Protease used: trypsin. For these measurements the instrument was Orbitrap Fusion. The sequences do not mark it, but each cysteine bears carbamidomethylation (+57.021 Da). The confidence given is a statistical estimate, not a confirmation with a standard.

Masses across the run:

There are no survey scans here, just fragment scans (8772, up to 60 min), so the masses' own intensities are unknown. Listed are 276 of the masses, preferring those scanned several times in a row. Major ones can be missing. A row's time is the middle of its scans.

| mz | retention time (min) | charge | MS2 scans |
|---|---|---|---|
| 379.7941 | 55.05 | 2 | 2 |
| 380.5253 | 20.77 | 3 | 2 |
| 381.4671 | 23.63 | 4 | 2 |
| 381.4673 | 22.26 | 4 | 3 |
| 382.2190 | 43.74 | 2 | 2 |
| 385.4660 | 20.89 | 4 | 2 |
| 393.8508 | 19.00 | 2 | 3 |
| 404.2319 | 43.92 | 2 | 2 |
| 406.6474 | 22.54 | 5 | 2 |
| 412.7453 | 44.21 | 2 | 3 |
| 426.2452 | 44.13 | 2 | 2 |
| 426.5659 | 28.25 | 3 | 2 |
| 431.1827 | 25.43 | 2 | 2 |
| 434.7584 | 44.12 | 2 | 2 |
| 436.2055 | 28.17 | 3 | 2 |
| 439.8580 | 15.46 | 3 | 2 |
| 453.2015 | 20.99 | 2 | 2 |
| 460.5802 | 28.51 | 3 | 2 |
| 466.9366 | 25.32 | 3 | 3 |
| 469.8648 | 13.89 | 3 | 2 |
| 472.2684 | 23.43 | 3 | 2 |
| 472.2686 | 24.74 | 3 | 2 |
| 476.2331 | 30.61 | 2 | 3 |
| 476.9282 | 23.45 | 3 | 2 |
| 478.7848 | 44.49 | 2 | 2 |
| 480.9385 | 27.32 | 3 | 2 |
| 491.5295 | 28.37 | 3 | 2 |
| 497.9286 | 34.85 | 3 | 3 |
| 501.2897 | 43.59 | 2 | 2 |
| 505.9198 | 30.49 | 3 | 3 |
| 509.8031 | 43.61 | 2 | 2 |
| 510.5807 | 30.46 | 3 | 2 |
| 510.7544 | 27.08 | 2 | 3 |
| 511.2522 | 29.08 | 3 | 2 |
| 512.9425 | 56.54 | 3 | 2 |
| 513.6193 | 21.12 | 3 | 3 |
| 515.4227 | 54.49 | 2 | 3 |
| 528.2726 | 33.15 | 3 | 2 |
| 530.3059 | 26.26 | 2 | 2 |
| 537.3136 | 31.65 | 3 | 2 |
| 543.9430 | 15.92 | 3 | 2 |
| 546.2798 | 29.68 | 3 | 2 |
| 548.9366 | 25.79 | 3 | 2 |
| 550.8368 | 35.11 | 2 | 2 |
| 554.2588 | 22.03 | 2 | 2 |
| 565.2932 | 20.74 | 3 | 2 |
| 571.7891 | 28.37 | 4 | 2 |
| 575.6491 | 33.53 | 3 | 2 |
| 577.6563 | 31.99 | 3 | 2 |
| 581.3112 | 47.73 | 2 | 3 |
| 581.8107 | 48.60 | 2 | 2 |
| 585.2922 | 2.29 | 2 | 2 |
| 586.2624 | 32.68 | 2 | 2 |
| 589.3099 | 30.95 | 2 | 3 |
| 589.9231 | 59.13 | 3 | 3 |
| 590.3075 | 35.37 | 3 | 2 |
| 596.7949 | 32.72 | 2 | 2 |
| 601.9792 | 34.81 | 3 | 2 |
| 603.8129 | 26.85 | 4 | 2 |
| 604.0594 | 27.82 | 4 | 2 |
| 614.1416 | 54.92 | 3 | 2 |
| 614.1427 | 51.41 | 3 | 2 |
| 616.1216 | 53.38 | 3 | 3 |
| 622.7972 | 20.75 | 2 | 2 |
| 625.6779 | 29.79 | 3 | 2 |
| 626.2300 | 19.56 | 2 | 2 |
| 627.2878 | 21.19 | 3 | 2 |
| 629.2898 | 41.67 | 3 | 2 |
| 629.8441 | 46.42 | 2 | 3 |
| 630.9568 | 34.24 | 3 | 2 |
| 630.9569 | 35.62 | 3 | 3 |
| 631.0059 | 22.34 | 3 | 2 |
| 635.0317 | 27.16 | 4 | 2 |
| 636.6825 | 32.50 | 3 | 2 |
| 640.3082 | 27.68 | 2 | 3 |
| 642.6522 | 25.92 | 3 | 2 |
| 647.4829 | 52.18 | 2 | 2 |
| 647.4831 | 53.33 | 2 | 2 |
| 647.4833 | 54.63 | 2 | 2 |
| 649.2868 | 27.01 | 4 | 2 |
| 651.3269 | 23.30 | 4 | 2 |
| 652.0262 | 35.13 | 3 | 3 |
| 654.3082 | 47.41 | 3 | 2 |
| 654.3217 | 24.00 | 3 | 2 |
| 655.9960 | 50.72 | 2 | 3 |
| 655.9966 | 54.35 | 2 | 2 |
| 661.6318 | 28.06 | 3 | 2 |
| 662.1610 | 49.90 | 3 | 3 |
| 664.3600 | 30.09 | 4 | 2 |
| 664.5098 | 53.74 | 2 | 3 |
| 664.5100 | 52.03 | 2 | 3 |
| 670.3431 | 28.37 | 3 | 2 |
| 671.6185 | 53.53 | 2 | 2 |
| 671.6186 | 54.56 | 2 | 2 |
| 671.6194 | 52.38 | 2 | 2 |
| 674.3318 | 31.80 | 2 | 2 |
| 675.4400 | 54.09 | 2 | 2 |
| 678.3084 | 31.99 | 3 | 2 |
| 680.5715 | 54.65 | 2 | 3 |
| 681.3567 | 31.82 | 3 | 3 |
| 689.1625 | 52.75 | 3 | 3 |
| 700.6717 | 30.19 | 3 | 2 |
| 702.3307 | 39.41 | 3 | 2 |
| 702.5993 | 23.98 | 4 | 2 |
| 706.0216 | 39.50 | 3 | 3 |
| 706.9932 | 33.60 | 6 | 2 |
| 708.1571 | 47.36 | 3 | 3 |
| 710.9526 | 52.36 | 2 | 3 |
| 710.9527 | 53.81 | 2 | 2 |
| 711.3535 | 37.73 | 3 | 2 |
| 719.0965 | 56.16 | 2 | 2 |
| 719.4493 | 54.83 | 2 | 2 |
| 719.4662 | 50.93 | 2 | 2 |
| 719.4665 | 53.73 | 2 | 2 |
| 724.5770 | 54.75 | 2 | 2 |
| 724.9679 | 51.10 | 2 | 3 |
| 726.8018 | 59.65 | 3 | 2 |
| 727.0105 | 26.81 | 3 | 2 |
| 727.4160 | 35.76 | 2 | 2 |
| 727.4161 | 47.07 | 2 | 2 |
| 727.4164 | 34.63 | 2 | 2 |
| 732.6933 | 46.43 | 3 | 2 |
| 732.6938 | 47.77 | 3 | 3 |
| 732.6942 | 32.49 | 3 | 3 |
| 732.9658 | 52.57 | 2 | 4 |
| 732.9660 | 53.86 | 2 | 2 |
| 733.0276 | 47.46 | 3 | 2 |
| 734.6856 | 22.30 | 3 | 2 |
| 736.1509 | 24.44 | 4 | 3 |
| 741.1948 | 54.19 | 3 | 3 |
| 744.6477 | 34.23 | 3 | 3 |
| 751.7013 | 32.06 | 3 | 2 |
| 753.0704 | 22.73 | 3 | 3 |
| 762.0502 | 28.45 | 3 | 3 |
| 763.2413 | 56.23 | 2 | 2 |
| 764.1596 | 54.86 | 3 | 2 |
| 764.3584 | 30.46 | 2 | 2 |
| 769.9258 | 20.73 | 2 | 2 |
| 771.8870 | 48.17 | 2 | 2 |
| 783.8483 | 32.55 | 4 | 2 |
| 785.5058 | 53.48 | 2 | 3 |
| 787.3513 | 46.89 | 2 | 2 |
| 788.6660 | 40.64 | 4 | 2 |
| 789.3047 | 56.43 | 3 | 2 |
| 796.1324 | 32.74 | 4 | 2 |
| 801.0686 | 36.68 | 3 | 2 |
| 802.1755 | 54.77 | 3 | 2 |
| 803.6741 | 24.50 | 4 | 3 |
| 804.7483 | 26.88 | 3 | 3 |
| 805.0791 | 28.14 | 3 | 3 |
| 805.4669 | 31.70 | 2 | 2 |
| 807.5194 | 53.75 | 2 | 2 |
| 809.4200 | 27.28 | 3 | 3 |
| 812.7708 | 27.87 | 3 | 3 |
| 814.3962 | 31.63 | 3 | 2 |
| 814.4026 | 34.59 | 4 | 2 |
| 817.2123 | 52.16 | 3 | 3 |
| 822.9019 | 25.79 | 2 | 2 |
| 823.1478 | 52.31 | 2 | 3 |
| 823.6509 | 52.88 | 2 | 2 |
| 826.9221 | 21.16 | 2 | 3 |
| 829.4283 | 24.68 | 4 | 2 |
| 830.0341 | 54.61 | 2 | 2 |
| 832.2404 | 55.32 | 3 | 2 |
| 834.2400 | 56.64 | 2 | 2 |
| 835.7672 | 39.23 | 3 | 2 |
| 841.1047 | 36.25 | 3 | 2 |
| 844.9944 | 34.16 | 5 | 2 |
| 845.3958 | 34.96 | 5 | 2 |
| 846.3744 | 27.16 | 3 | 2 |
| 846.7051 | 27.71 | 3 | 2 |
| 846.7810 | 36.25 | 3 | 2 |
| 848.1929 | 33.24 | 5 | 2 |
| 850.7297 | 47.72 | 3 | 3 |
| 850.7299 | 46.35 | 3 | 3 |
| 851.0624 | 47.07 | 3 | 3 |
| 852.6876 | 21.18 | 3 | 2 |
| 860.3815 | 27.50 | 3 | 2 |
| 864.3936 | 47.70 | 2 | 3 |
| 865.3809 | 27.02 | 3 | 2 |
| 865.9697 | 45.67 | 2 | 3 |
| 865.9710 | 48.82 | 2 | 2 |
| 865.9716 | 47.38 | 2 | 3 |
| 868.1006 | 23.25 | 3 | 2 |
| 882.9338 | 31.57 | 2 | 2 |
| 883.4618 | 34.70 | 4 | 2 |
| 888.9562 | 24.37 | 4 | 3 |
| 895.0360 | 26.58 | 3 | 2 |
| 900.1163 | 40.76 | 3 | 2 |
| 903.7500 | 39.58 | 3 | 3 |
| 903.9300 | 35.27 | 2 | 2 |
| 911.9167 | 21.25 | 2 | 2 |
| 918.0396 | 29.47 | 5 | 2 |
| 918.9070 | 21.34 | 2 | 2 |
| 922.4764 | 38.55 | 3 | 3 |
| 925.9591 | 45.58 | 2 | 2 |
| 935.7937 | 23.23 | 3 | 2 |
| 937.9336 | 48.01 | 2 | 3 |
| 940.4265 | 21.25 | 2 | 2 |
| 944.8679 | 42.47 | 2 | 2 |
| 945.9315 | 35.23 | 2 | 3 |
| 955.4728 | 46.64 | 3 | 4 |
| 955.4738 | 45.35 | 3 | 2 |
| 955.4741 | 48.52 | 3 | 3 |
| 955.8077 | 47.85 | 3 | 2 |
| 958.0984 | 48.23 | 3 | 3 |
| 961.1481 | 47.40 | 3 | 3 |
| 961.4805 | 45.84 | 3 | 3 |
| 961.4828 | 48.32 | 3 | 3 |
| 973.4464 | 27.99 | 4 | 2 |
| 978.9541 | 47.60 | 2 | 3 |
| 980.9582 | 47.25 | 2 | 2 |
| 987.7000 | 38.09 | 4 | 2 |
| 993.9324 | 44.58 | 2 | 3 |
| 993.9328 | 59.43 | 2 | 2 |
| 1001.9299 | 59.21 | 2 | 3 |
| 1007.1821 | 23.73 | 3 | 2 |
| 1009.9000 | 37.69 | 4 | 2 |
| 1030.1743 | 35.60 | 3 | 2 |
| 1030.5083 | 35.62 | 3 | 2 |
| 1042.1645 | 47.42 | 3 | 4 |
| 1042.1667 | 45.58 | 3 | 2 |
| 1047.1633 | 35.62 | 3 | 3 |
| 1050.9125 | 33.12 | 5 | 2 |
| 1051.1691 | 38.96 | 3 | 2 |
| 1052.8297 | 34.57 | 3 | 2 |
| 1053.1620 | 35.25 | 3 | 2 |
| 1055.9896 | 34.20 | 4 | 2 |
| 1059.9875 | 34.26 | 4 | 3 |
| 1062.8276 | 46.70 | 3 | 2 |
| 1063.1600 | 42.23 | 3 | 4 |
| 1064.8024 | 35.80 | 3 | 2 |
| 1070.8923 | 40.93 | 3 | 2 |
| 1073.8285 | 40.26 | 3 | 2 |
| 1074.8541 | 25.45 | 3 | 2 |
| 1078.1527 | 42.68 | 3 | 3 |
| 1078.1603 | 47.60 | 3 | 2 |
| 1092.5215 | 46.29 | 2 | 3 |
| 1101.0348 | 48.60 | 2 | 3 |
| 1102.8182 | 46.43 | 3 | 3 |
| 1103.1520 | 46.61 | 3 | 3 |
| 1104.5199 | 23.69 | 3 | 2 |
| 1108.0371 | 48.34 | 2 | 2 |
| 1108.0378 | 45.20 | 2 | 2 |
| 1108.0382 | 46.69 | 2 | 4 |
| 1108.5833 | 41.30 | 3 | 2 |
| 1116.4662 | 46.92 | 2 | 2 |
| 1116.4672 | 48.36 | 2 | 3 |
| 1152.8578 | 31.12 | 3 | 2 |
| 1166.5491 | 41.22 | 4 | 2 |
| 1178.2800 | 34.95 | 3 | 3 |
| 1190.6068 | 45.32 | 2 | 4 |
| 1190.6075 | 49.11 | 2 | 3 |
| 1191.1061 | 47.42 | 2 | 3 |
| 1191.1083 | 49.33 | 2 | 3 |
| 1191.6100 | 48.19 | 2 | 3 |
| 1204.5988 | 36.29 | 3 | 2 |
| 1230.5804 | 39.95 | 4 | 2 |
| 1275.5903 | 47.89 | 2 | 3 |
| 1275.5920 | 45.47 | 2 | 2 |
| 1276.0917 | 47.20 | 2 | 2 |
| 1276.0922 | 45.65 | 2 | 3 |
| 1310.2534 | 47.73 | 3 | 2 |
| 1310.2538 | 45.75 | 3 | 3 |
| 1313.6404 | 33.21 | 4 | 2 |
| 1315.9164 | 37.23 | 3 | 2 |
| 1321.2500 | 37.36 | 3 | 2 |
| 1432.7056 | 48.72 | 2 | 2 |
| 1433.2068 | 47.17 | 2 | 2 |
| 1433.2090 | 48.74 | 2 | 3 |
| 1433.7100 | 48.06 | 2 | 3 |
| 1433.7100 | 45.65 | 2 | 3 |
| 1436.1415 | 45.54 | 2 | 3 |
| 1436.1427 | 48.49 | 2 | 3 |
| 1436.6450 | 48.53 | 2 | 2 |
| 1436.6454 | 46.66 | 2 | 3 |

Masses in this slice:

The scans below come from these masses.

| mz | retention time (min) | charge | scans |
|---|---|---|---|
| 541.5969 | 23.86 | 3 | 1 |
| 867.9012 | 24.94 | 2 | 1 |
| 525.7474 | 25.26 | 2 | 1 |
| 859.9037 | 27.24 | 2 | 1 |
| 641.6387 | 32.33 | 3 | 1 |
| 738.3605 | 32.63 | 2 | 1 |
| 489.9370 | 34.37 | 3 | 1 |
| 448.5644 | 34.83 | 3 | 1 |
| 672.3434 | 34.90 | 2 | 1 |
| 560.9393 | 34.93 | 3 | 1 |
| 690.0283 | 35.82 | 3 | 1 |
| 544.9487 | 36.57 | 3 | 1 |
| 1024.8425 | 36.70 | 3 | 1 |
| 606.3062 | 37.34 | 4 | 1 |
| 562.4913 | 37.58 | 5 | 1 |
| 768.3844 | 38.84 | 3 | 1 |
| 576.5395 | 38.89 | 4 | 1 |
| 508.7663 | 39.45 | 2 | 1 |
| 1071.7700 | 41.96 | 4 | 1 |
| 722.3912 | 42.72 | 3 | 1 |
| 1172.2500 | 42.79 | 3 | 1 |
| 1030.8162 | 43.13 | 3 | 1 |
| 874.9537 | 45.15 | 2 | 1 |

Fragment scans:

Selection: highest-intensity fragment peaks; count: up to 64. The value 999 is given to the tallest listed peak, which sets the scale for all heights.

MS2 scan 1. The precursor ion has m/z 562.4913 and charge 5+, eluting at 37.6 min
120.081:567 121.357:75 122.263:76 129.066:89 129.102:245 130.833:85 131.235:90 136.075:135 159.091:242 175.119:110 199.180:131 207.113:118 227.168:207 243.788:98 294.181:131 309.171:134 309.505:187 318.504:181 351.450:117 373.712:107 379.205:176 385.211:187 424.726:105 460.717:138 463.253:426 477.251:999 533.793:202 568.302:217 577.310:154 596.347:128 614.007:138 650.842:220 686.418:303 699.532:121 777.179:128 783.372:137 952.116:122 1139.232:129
Candidate: RKPVDGYHISFLITNFHTEQMFK, probability 90%
Annotation: y2 +FK (294.18), y6 (783.37), y7²⁺ +H (460.72), b5 (596.35), b8²⁺ +GYH (477.25), b8³⁺ (318.50), b9²⁺ +I (533.79), b10²⁺ +S (577.31), b10³⁺ (385.21), b11²⁺ +F (650.84), y1-H2O (129.10), b10-H2O²⁺ (568.30), immonium F (120.08), immonium Y (136.08)

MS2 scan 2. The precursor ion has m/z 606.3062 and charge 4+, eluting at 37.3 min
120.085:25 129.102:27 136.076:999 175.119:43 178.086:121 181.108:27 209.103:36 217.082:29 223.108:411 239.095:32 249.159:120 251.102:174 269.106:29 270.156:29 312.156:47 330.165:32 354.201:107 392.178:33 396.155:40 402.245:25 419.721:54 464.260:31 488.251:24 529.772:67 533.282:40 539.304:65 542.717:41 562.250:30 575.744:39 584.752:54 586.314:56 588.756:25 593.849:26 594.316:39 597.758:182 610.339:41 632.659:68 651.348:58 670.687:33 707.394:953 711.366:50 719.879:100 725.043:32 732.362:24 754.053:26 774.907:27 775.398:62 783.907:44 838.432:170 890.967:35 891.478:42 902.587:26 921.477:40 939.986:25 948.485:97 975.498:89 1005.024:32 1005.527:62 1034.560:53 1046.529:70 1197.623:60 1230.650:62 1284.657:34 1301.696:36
Candidate: YSYLDTLQHAALAHMPAHNIR, probability 99%
Annotation: y1 +R (175.12), y3 +NI (402.25), y4 +H (539.30), y4²⁺ (270.16), y5 +A (610.34), y6 +P (707.39), y6²⁺ (354.20), y7 +M (838.43), y7²⁺ (419.72), y8 +H (975.50), y8²⁺ (488.25), y9 +A (1046.53), y11 +AL (1230.65), y12 +A (1301.70), y12²⁺ (651.35), y13²⁺ +H (719.88), y14²⁺ +Q (783.91), y16²⁺ +TL (890.97), y16³⁺ (594.32), y17²⁺ +D (948.49), y17³⁺ (632.66), y18²⁺ +L (1005.02), b2 +YS (251.10), y12-NH3 (1284.66), y13-NH3²⁺ (711.37), y14-NH3²⁺ (775.40), b3-H2O (396.16), a2 (223.11), int. HA-CO (181.11), int. HA (209.10), int. DT (217.08), int. HM (269.11), int. LDT-H2O (312.16), int. LDT (330.17), int. YLD (392.18), int. PAHNI (533.28), immonium Y (136.08), y18²⁺ isotope (1005.53)

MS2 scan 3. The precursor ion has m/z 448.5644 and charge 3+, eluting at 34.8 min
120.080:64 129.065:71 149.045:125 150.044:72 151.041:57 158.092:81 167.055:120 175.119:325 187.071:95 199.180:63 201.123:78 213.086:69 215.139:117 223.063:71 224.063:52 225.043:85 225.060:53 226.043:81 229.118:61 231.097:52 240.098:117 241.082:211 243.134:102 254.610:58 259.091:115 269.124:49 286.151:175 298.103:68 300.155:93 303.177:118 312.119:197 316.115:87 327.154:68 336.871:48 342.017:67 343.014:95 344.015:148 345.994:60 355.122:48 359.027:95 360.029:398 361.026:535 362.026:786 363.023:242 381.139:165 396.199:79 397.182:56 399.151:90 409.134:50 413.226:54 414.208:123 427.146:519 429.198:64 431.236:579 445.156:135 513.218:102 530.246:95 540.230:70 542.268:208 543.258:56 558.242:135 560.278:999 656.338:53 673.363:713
Candidate: EEADLLLEQQR, probability 99%
Annotation: y1 +R (175.12), y2 +Q (303.18), y3 +Q (431.24), y4 +E (560.28), y5 +L (673.36), b2 +EE (259.09), b4 +AD (445.16), b5 +L (558.24), y1-NH3 (158.09), y2-NH3 (286.15), y3-H2O (413.23), y3-NH3 (414.21), y4-H2O (542.27), y5-NH3 (656.34), b2-H2O (241.08), b3-H2O (312.12), b4-H2O (427.15), b5-H2O (540.23), a2 (231.10), a5 (530.25), int. AD (187.07), int. DL-CO (201.12), int. LE-CO (215.14), int. DL (229.12), int. LE (243.13), int. EAD-H2O (298.10), int. ADL (300.16), int. EAD (316.12), int. EADL (429.20)

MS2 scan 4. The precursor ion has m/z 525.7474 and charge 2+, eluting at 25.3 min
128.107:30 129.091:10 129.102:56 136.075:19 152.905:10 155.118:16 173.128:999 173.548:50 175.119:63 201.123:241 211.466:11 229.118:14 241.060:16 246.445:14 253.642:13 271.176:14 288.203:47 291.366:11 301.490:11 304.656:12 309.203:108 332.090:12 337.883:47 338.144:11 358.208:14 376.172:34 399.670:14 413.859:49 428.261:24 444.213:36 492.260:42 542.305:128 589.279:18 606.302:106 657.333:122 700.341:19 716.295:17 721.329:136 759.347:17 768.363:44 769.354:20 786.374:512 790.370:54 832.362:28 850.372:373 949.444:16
Candidate: TVEDNGM(ox)LR, probability 99%
Annotation: y1 +R (175.12), y2 +L (288.20), y4 +GM(ox) (492.26), y5 +N (606.30), y6 +D (721.33), y7 +E (850.37), y8 +V (949.44), b2 +TV (201.12), y2-NH3 (271.18), y4-CH4SO (428.26), y5-CH4SO (542.31), y5-NH3 (589.28), y6-CH4SO (657.33), y7-CH4SO (786.37), y7-H2O (832.36), a2 (173.13), int. VE (229.12)

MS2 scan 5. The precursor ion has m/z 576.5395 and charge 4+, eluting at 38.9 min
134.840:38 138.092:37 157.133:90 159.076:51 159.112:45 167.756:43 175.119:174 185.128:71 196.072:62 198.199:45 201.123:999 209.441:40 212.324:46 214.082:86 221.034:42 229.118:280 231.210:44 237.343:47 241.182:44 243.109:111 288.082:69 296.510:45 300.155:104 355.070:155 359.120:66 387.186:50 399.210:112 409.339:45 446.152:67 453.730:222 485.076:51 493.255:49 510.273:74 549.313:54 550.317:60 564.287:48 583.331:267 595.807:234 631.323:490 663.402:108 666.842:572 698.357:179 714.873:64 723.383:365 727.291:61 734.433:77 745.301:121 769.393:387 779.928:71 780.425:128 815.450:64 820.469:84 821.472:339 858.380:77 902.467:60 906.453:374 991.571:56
Candidate: DLASDGDALLAAGNLHADALSHR, probability 99%
Annotation: y1 +R (175.12), y3 +SH (399.21), y5 +AL (583.33), y6 +D (698.36), y7 +A (769.39), y8 +H (906.45), y8²⁺ (453.73), y9²⁺ +L (510.27), y11²⁺ +GN (595.81), y12²⁺ +A (631.32), y13²⁺ +A (666.84), y14²⁺ +L (723.38), y15²⁺ +L (779.93), y16²⁺ +A (815.45), b2 +DL (229.12), b3 +A (300.16), b4 +S (387.19), b8 (745.30), b9 +L (858.38), y14-NH3²⁺ (714.87), b8-H2O (727.29), a2 (201.12), int. LA-CO (157.13), int. AS (159.08), int. LA (185.13), int. AGN (243.11), int. DGD (288.08), int. DGDA (359.12), y15²⁺ isotope (780.43)

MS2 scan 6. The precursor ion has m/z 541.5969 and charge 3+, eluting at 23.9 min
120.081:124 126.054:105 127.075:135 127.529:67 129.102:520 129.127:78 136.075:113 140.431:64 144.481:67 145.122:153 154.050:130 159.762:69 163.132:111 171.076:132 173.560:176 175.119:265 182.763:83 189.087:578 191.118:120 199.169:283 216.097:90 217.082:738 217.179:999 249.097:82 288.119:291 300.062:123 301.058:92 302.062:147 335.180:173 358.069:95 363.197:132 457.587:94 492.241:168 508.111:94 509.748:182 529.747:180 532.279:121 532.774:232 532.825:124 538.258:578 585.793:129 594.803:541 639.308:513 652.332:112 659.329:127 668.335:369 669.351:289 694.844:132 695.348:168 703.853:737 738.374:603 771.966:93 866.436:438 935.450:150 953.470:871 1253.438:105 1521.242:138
Candidate: SEAFLGPHDHSNRR, probability 99%
Annotation: y1 +R (175.12), y5 (669.35), y5²⁺ (335.18), y8²⁺ +PHD (509.75), y9²⁺ +G (538.26), y10²⁺ +L (594.80), y11²⁺ +F (668.34), y12²⁺ +A (703.85), b2 +SE (217.08), b3 +A (288.12), y9-NH3²⁺ (529.75), y10-H2O²⁺ (585.79), y11-H2O²⁺ (659.33), y12-H2O²⁺ (694.84), a2 (189.09), immonium F (120.08), y12-H2O²⁺ isotope (695.35)

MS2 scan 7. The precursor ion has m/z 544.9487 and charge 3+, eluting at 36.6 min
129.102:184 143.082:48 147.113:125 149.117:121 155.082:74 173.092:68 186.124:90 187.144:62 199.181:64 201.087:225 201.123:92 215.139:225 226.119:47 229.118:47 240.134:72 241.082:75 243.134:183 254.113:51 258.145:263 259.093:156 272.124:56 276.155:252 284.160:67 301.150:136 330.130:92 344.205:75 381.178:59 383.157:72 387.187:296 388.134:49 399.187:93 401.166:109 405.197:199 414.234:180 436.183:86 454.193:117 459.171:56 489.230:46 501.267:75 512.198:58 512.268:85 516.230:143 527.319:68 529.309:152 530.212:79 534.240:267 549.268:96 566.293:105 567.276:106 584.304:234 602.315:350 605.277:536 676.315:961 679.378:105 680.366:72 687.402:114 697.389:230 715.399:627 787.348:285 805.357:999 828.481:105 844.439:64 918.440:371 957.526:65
Candidate: GKDISTIIEAAEEEK, probability 99%
Annotation: y1 +K (147.11), y2 +E (276.16), y3 +E (405.20), y4 +E (534.24), y5 +A (605.28), y6 +A (676.32), y7 +E (805.36), y8 +I (918.44), b2 +GK (186.12), b3 +D (301.15), b4 +I (414.23), b5 +S (501.27), b6 +T (602.32), b7 +I (715.40), b8 +I (828.48), b9 +E (957.53), y1-H2O (129.10), y2-H2O (258.15), y3-H2O (387.19), y4-H2O (516.23), y7-H2O (787.35), b6-H2O (584.30), b7-H2O (697.39), a7 (687.40), int. AA (143.08), int. EA-CO (173.09), int. TI-CO (187.14), int. EA (201.09), int. IS (201.12), int. TI (215.14), int. DI (229.12), int. EE-H2O (241.08), int. IE (243.13), int. EAA-H2O (254.11), int. EE (259.09), int. EAA (272.12), int. AEE (330.13), int. EEE (388.13), int. EAAE (401.17), int. AEEE (459.17)

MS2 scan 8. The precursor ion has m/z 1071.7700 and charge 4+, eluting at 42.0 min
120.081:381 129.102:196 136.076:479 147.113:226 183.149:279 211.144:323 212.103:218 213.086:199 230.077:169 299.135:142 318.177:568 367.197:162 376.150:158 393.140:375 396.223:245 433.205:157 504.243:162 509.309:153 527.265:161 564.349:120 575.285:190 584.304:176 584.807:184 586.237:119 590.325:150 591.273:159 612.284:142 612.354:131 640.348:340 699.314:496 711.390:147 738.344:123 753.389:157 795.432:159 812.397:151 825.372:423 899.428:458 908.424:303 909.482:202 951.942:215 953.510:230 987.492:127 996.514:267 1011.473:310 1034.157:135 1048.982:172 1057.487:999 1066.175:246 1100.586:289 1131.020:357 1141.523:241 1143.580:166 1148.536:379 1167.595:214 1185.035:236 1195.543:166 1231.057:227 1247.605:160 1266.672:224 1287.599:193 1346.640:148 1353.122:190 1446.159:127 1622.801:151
Candidate: SKHEITVSGVEVPNPIQNFEEANFPDYVNQSISNMGYK picked at isotope +2, probability 80%
Annotation: y1 +K (147.11), y3 +GY (367.20), y5 +NM (612.28), y6 +S (699.31), y7 +I (812.40), y8 +S (899.43), y10 +NQ (1141.52), b7 (795.43), b11 (1167.60), b11²⁺ (584.30), b12 +V (1266.67), y1-H2O (129.10), int. PDY (376.15), immonium F (120.08), immonium Y (136.08), b11²⁺ isotope (584.81)

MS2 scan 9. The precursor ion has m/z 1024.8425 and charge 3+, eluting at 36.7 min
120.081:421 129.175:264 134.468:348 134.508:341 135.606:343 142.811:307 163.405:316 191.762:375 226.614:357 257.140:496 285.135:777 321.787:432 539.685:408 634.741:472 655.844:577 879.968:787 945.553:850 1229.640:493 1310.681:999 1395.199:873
Candidate: HFNESETLDQLPLTHPEHFSTPVIAGR, probability 60%
Annotation: y12 (1310.68), y12²⁺ (655.84), y16²⁺ (879.97), y22²⁺ (1229.64), b2 +HF (285.14), a2 (257.14), immonium F (120.08)

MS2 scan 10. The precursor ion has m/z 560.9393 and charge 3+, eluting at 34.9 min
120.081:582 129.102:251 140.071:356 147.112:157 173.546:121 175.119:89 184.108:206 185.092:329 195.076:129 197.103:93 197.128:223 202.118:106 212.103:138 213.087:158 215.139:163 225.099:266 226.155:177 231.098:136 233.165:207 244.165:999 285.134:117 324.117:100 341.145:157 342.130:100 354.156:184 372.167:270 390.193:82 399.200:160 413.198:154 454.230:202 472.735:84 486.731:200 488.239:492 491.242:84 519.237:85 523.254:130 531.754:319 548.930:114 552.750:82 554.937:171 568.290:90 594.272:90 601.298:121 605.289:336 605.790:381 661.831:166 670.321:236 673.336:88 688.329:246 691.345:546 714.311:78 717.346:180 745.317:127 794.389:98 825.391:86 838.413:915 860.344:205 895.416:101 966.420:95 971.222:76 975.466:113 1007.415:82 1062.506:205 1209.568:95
Candidate: QTEIFSHFMTNTPK, probability 99%
Annotation: y1 +K (147.11), y2 +P (244.17), y6 (691.35), y7 +F (838.41), y8 +H (975.47), y8²⁺ (488.24), y9 +S (1062.51), y9²⁺ (531.75), y10 +F (1209.57), y10²⁺ (605.29), y11²⁺ +I (661.83), y1-H2O (129.10), y2-H2O (226.16), y6-H2O (673.34), y12-H2O²⁺ (717.35), b2-H2O (212.10), b2-NH3 (213.09), b3-H2O (341.15), b3-NH3 (342.13), b4-H2O (454.23), b5-H2O (601.30), b6-H2O (688.33), b7-H2O (825.39), b7-H2O²⁺ (413.20), b8-H2O²⁺ (486.73), b9-NH3²⁺ (552.75), a2 (202.12), precursor-H2O³⁺ (554.94), int. SH-CO (197.10), int. SH (225.10), int. TE (231.10), int. HF (285.13), int. FSH-H2O (354.16), int. FSH (372.17), int. FSHF (519.24), immonium F (120.08), y10²⁺ isotope (605.79)

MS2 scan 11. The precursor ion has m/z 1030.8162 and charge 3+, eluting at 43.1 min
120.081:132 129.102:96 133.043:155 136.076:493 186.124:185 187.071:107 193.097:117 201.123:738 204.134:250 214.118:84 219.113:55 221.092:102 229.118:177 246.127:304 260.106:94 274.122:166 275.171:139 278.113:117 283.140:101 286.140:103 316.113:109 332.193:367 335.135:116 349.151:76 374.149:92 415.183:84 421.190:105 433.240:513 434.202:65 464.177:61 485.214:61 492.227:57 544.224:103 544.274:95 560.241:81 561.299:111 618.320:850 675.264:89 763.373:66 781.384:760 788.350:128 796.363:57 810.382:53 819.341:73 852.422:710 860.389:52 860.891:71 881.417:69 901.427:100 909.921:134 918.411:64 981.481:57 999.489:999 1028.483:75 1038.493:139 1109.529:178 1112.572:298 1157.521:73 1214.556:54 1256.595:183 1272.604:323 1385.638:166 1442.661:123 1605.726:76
Candidate: DIGEEMLLHAFEGYNVCIFAYGQTGAGK, probability 99%
Annotation: y2 +GK (204.13), y3 +A (275.17), y4 +G (332.19), y5 +T (433.24), y6 +Q (561.30), y7 +G (618.32), y8 +Y (781.38), y9 +A (852.42), y10 +F (999.49), y11 +I (1112.57), y12 +C (1272.60), b2 +DI (229.12), b3 +G (286.14), b4 +E (415.18), b5 +E (544.22), b6 +M (675.26), b7 +L (788.35), b8 +L (901.43), b9 +H (1038.49), b10 +A (1109.53), b11 +F (1256.60), b12 +E (1385.64), b13 +G (1442.66), b14 +Y (1605.73), b15²⁺ +N (860.39), b16²⁺ +V (909.92), y1-H2O (129.10), y2-H2O (186.12), y6-NH3 (544.27), y8-H2O (763.37), y10-H2O (981.48), a2 (201.12), int. GE (187.07), int. GY-CO (193.10), int. NV (214.12), int. AF (219.11), int. GY (221.09), int. CI-CO (246.13), int. VC (260.11), int. CI (274.12), int. YN (278.11), int. GEE (316.11), int. GYN (335.14), int. YGQ (349.15), int. NVC (374.15), int. CIF (421.19), int. GYNV (434.20), int. EGYN (464.18), int. HAFE (485.21), int. CIFA (492.23), immonium F (120.08), immonium C(cam) (133.04), immonium Y (136.08), b15²⁺ isotope (860.89)

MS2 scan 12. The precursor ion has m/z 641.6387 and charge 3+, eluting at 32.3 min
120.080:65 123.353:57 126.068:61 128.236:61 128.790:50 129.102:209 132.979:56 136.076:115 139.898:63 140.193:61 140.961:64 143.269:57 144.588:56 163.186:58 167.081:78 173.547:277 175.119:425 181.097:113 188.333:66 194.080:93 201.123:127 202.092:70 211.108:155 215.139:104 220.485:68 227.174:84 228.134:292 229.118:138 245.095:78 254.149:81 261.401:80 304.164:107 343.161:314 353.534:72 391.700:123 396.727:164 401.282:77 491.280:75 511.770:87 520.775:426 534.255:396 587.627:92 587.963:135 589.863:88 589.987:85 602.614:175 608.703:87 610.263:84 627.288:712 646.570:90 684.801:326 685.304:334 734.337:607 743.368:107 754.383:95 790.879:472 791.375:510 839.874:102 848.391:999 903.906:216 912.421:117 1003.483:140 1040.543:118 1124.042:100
Candidate: VQDIVDADCDRYNALR, probability 99%
Annotation: y1 +R (175.12), y6²⁺ (396.73), y8²⁺ +CD (534.26), y10²⁺ +AD (627.29), y11²⁺ +D (684.80), y12²⁺ +V (734.34), y13²⁺ +I (790.88), y14²⁺ +D (848.39), y15²⁺ +Q (912.42), b2 +VQ (228.13), b3 +D (343.16), y14-NH3²⁺ (839.87), y15-NH3²⁺ (903.91), b2-NH3 (211.11), int. DI-CO (201.12), int. DI (229.12), immonium Y (136.08), y11²⁺ isotope (685.30), y13²⁺ isotope (791.38)

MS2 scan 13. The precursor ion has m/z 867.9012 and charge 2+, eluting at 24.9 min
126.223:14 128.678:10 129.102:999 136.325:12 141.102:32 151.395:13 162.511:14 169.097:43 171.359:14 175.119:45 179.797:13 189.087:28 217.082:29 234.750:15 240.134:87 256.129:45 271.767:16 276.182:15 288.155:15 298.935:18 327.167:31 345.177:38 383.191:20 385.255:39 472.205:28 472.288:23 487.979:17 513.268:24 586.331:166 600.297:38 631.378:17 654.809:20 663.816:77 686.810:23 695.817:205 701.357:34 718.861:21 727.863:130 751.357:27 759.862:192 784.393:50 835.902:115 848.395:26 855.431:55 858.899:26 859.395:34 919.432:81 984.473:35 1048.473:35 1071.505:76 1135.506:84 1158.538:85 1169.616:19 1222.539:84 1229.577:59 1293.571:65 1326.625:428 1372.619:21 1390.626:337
Candidate: SEKPASSEAM(ox)DNSPIR, probability 99%
Annotation: y1 +R (175.12), y3 +PI (385.26), y4 +S (472.29), y5 +N (586.33), y6 +D (701.36), y7 +M(ox) (848.40), y8 +A (919.43), y9 +E (1048.47), y10 +S (1135.51), y11 +S (1222.54), y12 +A (1293.57), y13 +P (1390.63), y13²⁺ (695.82), y14²⁺ +K (759.86), b2 +SE (217.08), b3 +K (345.18), b5 +PA (513.27), b6 +S (600.30), y7-CH4SO (784.39), y8-CH4SO (855.43), y9-CH4SO (984.47), y10-CH4SO (1071.51), y11-CH4SO (1158.54), y12-CH4SO (1229.58), y13-CH4SO (1326.63), y13-H2O (1372.62), y13-CH4SO²⁺ (663.82), y13-H2O²⁺ (686.81), y14-CH4SO²⁺ (727.86), y14-NH3²⁺ (751.36), b3-H2O (327.17), a2 (189.09), precursor-CH4SO²⁺ (835.90), precursor-H2O²⁺ (858.90), precursor-NH3²⁺ (859.40), int. PAS (256.13), int. PASSE (472.21)

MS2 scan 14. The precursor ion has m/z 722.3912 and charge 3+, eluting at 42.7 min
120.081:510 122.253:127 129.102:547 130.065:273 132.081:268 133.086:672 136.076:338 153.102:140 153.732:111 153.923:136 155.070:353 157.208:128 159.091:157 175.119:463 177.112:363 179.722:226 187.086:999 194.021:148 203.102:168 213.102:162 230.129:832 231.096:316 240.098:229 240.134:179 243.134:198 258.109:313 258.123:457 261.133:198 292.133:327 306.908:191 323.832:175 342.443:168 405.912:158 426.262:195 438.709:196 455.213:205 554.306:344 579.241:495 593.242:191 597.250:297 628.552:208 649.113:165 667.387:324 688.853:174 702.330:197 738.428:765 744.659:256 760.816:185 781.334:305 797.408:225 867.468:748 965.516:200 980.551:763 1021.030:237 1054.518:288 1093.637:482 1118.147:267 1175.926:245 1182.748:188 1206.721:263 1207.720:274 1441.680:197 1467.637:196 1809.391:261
Candidate: AWTEQETLLLLEALELHR, probability 99%
Annotation: y1 +R (175.12), y4 +ELH (554.31), y5 +L (667.39), y6 +A (738.43), y7 +E (867.47), y8 +L (980.55), y9 +L (1093.64), y10 +L (1206.72), b2 +AW (258.12), b9-H2O (1054.52), a2 (230.13), immonium W (159.09), y10 isotope (1207.72)

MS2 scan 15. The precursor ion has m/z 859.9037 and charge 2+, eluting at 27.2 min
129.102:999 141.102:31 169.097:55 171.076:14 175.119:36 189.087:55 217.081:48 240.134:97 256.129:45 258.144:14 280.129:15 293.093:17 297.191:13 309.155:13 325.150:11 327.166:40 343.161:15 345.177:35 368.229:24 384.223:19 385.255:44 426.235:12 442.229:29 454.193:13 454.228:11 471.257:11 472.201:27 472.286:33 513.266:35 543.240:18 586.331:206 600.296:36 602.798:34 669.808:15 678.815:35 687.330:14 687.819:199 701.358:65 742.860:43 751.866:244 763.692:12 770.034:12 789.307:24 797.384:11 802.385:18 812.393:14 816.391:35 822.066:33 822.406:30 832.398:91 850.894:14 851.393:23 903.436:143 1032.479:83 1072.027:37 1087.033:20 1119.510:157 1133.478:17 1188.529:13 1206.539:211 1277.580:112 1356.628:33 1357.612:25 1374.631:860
Against scan 13, the neutral mass is about 16.00 Da lighter. The peaks in common include scan 13's b3, b5, b6, y1, y3, y4, y5 and y6. Moved by the same mass: scan 13's y7 to 832.40, y8 to 903.44, y9 to 1032.48, y10 to 1119.51, y11 to 1206.54.
Candidate: SEKPASSEAMDNSPIR, probability 99%
Annotation: y1 +R (175.12), y3 +PI (385.26), y4 +S (472.29), y5 +N (586.33), y6 +D (701.36), y7 +M (832.40), y8 +A (903.44), y9 +E (1032.48), y10 +S (1119.51), y11 +S (1206.54), y12 +A (1277.58), y13 +P (1374.63), y13²⁺ (687.82), y14²⁺ +K (751.87), y15²⁺ +E (816.39), b2 +SE (217.08), b3 +K (345.18), b4 +P (442.23), b5 +A (513.27), b6 +S (600.30), b7 +S (687.33), b11 (1133.48), y3-NH3 (368.23), y11-H2O (1188.53), y13-H2O (1356.63), y13-NH3 (1357.61), y13-H2O²⁺ (678.82), y14-H2O²⁺ (742.86), b3-H2O (327.17), a2 (189.09), precursor-H2O²⁺ (850.89), precursor-NH3²⁺ (851.39), int. PA-CO (141.10), int. PA (169.10), int. EK-H2O (240.13), int. PAS (256.13), int. EK (258.14), int. KPA (297.19), int. PASS (343.16), int. KPAS (384.22), int. EKPA (426.24), int. PASSE (472.20), int. PASSEA (543.24)

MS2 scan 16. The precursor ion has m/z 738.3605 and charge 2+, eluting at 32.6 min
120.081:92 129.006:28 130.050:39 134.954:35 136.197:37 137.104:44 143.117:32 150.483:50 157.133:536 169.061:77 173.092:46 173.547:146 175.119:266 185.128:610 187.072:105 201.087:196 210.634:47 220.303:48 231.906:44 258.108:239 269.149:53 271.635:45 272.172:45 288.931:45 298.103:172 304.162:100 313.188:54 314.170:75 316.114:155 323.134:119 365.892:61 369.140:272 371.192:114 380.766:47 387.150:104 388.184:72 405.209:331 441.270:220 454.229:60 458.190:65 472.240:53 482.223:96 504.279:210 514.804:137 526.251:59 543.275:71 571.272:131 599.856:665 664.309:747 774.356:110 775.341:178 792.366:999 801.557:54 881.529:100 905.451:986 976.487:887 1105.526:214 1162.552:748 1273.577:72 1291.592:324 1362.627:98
Candidate: LAEGEALQCVTER, probability 99%
Annotation: y1 +R (175.12), y2 +E (304.16), y3 +T (405.21), y4 +V (504.28), y5 +C (664.31), y6 +Q (792.37), y7 +L (905.45), y8 +A (976.49), y9 +E (1105.53), y10 +G (1162.55), y11 +E (1291.59), y12 +A (1362.63), b2 +LA (185.13), b3 +E (314.17), b4 +G (371.19), b6 +EA (571.27), y3-NH3 (388.18), y6-H2O (774.36), y6-NH3 (775.34), y11-H2O (1273.58), b5-H2O (482.22), a2 (157.13), a6 (543.28), int. EG-H2O (169.06), int. AE-CO (173.09), int. EG (187.07), int. AE (201.09), int. AEG (258.11), int. EGE-H2O (298.10), int. ALQ (313.19), int. EGE (316.11), int. AEGE (387.15)

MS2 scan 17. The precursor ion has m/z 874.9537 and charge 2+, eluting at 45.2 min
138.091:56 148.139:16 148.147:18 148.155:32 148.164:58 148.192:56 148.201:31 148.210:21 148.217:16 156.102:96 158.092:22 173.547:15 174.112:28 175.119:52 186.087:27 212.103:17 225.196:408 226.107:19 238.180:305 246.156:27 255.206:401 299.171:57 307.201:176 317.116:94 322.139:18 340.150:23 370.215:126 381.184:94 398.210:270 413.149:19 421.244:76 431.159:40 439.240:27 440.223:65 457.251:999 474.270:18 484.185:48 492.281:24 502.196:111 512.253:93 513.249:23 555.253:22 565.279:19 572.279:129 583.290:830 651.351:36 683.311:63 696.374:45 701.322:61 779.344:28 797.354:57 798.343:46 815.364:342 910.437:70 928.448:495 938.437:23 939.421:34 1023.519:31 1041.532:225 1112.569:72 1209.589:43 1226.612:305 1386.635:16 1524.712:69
Candidate: unknown

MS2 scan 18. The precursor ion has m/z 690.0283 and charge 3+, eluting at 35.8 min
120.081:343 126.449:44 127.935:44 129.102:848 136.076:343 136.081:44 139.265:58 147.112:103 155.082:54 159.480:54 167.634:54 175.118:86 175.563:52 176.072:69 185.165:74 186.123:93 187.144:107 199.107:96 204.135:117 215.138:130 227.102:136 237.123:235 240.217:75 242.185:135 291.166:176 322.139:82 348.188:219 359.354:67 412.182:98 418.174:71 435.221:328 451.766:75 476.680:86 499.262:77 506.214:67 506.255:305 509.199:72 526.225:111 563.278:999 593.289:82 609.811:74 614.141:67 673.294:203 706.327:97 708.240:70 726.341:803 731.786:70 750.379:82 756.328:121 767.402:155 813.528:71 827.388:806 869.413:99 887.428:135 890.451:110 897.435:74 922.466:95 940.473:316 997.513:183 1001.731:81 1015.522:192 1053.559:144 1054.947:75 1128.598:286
Candidate: KLPEGQNFTLLTYGASGSGK, probability 99%
Annotation: y1 +K (147.11), y2 +G (204.14), y3 +S (291.17), y4 +G (348.19), y5 +S (435.22), y6 +A (506.26), y7 +G (563.28), y8 +Y (726.34), y9 +T (827.39), y10 +L (940.47), y11 +L (1053.56), b2 +KL (242.19), b7 (767.40), b9 +FT (1015.52), b10 +L (1128.60), y1-H2O (129.10), y2-H2O (186.12), y10-H2O (922.47), b7-NH3 (750.38), b8-NH3 (897.44), b9-H2O (997.51), b9-H2O²⁺ (499.26), int. TL-CO (187.14), int. PE-CO (199.11), int. TL (215.14), int. PE (227.10), int. TYG (322.14), int. PEGQ (412.18), int. PEGQN (526.23), int. PEGQNF (673.29), immonium F (120.08), immonium Y (136.08)

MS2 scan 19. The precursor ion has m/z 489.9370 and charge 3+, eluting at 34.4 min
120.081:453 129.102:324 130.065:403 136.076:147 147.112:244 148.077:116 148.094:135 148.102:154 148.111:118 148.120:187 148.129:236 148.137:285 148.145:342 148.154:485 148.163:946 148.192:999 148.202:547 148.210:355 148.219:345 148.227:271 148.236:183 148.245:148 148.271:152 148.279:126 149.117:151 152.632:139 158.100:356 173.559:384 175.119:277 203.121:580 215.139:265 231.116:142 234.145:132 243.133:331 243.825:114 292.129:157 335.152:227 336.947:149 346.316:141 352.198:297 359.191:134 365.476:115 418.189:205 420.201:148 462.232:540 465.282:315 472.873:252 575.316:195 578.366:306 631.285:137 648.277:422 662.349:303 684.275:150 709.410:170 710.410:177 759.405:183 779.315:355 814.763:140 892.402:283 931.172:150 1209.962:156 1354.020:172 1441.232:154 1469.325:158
Candidate: LTHLLMPSLGGNSK, probability 99%
Annotation: y1 +K (147.11), y2 +S (234.15), y5 +GGN (462.23), y6 +L (575.32), y7 +S (662.35), y8 +P (759.41), b2 +LT (215.14), b3 +H (352.20), b4 +L (465.28), b5 +L (578.37), b6 +M (709.41), y1-H2O (129.10)

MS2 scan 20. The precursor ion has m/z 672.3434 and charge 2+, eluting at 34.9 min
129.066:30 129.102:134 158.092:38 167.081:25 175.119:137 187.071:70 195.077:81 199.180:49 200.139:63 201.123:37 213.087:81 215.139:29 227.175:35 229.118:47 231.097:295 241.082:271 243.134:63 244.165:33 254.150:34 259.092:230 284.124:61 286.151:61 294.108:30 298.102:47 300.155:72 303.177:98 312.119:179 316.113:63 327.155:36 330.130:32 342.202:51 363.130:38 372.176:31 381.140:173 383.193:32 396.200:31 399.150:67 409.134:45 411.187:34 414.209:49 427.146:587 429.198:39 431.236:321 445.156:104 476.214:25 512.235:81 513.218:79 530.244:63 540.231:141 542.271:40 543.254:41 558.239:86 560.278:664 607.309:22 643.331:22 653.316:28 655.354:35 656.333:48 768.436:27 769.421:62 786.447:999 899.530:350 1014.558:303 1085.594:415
The same neutral mass as scan 3, at another charge and at about the same time. Shared peaks include that scan's b2, b4, b5, y1, y2, y3 and y4.
Candidate: EEADLLLEQQR, probability 99%
Annotation: y1 +R (175.12), y2 +Q (303.18), y3 +Q (431.24), y4 +E (560.28), y6 +LL (786.45), y7 +L (899.53), y8 +D (1014.56), y9 +A (1085.59), b2 +EE (259.09), b3 +A (330.13), b4 +D (445.16), b5 +L (558.24), y1-NH3 (158.09), y2-NH3 (286.15), y3-NH3 (414.21), y4-H2O (542.27), y4-NH3 (543.25), y5-H2O (655.35), y5-NH3 (656.33), y6-H2O (768.44), y6-NH3 (769.42), b2-H2O (241.08), b3-H2O (312.12), b4-H2O (427.15), b5-H2O (540.23), b6-H2O (653.32), a2 (231.10), a5 (530.24), int. AD (187.07), int. LL-CO (199.18), int. DL-CO (201.12), int. LE-CO (215.14), int. LL (227.18), int. DL (229.12), int. LE (243.13), int. EAD-H2O (298.10), int. ADL (300.16), int. EAD (316.11), int. DLL (342.20), int. EADL (429.20)

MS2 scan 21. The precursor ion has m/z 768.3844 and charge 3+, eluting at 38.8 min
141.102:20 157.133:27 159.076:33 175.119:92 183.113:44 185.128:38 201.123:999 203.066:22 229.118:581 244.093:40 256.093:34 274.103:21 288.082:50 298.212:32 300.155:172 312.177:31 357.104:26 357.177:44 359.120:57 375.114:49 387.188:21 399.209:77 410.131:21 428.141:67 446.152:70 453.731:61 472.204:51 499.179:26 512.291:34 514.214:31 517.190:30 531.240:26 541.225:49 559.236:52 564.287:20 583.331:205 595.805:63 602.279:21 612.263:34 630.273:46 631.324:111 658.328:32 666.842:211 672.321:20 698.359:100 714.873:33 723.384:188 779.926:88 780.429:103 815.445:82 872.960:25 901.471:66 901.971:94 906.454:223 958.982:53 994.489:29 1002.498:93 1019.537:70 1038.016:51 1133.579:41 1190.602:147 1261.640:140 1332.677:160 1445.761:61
Same neutral mass as scan 5, at another charge and at about the same time. Shared peaks include that scan's y8, y8²⁺, y11²⁺, y12²⁺, y13²⁺, y14²⁺, y15²⁺ and y16²⁺.
Candidate: DLASDGDALLAAGNLHADALSHR, probability 99%
Annotation: y1 +R (175.12), y2 +H (312.18), y3 +S (399.21), y4 +L (512.29), y5 +A (583.33), y6 +D (698.36), y8 +HA (906.45), y8²⁺ (453.73), y9 +L (1019.54), y10 +N (1133.58), y11 +G (1190.60), y11²⁺ (595.81), y12 +A (1261.64), y12²⁺ (631.32), y13 +A (1332.68), y13²⁺ (666.84), y14 +L (1445.76), y14²⁺ (723.38), y15²⁺ +L (779.93), y16²⁺ +A (815.45), y17²⁺ +D (872.96), y18²⁺ +G (901.47), y19²⁺ +D (958.98), y20²⁺ +S (1002.50), y21²⁺ +A (1038.02), b2 +DL (229.12), b3 +A (300.16), b4 +S (387.19), b6 +DG (559.24), y13-NH3²⁺ (658.33), y14-NH3²⁺ (714.87), b6-H2O (541.23), a2 (201.12), a6 (531.24), int. LA-CO (157.13), int. AS (159.08), int. LA (185.13), int. SD (203.07), int. GDA (244.09), int. ASD-H2O (256.09), int. ASD (274.10), int. DGD (288.08), int. ALL (298.21), int. GDAL (357.18), int. DGDA (359.12), int. SDGD (375.11), y15²⁺ isotope (780.43), y18²⁺ isotope (901.97)

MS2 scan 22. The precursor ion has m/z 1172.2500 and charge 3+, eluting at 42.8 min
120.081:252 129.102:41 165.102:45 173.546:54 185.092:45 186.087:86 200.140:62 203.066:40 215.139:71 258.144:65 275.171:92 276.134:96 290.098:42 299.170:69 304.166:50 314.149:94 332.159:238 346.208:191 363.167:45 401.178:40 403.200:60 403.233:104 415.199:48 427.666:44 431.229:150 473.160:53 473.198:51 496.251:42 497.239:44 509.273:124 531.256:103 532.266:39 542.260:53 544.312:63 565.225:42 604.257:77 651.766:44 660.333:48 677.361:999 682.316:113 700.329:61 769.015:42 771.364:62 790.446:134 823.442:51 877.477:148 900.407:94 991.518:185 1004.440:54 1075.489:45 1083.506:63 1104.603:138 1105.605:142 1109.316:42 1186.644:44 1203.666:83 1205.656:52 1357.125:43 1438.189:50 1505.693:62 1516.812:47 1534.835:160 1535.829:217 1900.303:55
Candidate: ELGQSNAAESLSSDSNIFQPSFVLNSLPAYAQK picked at isotope +2, probability 85%
Annotation: y2 +QK (275.17), y3 +A (346.21), y4 +Y (509.27), y6 +PA (677.36), y7 +L (790.45), y8 +S (877.48), y9 +N (991.52), y10 +L (1104.60), y11 +V (1203.67), y14 +PSF (1534.84), b7 (700.33), b8 +A (771.36), b9 +E (900.41), y1-H2O (129.10), y2-NH3 (258.14), y6-NH3 (660.33), y11-NH3 (1186.64), y14-H2O (1516.81), b5-H2O (497.24), b7-H2O (682.32), a2 (215.14), int. PS (185.09), int. GQ (186.09), int. SD (203.07), int. FQ (276.13), int. SSD (290.10), int. LGQ (299.17), int. PSF-H2O (314.15), int. PSF (332.16), int. YAQ (363.17), int. QSNA (401.18), int. PAYA (403.20), int. PSFV (431.23), int. PAYAQ (531.26), int. PSFVL (544.31), immonium F (120.08), y10 isotope (1105.61), y14 isotope (1535.83)

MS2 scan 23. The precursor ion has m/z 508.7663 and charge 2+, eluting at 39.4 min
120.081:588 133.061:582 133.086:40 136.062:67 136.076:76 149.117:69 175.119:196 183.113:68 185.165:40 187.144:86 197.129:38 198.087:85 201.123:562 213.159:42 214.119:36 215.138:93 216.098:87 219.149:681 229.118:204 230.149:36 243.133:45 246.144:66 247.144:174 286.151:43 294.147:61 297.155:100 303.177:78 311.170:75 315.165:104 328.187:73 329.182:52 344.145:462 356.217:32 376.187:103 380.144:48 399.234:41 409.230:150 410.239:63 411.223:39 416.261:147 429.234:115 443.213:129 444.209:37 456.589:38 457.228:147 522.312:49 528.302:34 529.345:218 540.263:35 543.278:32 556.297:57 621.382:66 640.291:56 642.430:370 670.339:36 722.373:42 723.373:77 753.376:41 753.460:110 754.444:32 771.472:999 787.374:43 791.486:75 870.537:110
Candidate: IDDIVNTLN, probability 99%
Annotation: y1 +N (133.06), y2 +L (246.14), b2 +ID (229.12), b3 +D (344.15), b4 +I (457.23), b5 +V (556.30), b6 +N (670.34), y3-H2O (329.18), y4-NH3 (444.21), y5-NH3 (543.28), b7-H2O (753.38), a2 (201.12), a4 (429.23), a5 (528.30), int. VNT-H2O (297.16), int. VNT (315.17), int. DIV (328.19), int. DDIV (443.21)

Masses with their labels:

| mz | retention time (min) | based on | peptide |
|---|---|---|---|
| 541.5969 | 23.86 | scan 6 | SEAFLGPHDHSNRR |
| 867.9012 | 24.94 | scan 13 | SEKPASSEAM(ox)DNSPIR |
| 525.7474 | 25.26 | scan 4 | TVEDNGM(ox)LR |
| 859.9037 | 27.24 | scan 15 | SEKPASSEAMDNSPIR |
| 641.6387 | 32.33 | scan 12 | VQDIVDADCDRYNALR |
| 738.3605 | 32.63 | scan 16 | LAEGEALQCVTER |
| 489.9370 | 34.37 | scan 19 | LTHLLMPSLGGNSK |
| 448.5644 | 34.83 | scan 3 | EEADLLLEQQR |
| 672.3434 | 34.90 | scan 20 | EEADLLLEQQR |
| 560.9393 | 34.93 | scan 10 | QTEIFSHFMTNTPK |
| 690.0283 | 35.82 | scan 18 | KLPEGQNFTLLTYGASGSGK |
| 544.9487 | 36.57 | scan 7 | GKDISTIIEAAEEEK |
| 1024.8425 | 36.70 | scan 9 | HFNESETLDQLPLTHPEHFSTPVIAGR (uncertain) |
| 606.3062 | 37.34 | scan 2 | YSYLDTLQHAALAHMPAHNIR |
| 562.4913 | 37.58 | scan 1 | RKPVDGYHISFLITNFHTEQMFK |
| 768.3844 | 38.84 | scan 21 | DLASDGDALLAAGNLHADALSHR |
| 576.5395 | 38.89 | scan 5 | DLASDGDALLAAGNLHADALSHR |
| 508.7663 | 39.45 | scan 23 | IDDIVNTLN |
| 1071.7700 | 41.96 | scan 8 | SKHEITVSGVEVPNPIQNFEEANFPDYVNQSISNMGYK picked at isotope +2 (uncertain) |
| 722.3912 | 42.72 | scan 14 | AWTEQETLLLLEALELHR |
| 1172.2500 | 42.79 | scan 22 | ELGQSNAAESLSSDSNIFQPSFVLNSLPAYAQK picked at isotope +2 |
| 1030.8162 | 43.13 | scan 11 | DIGEEMLLHAFEGYNVCIFAYGQTGAGK |
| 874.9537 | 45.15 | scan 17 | unknown |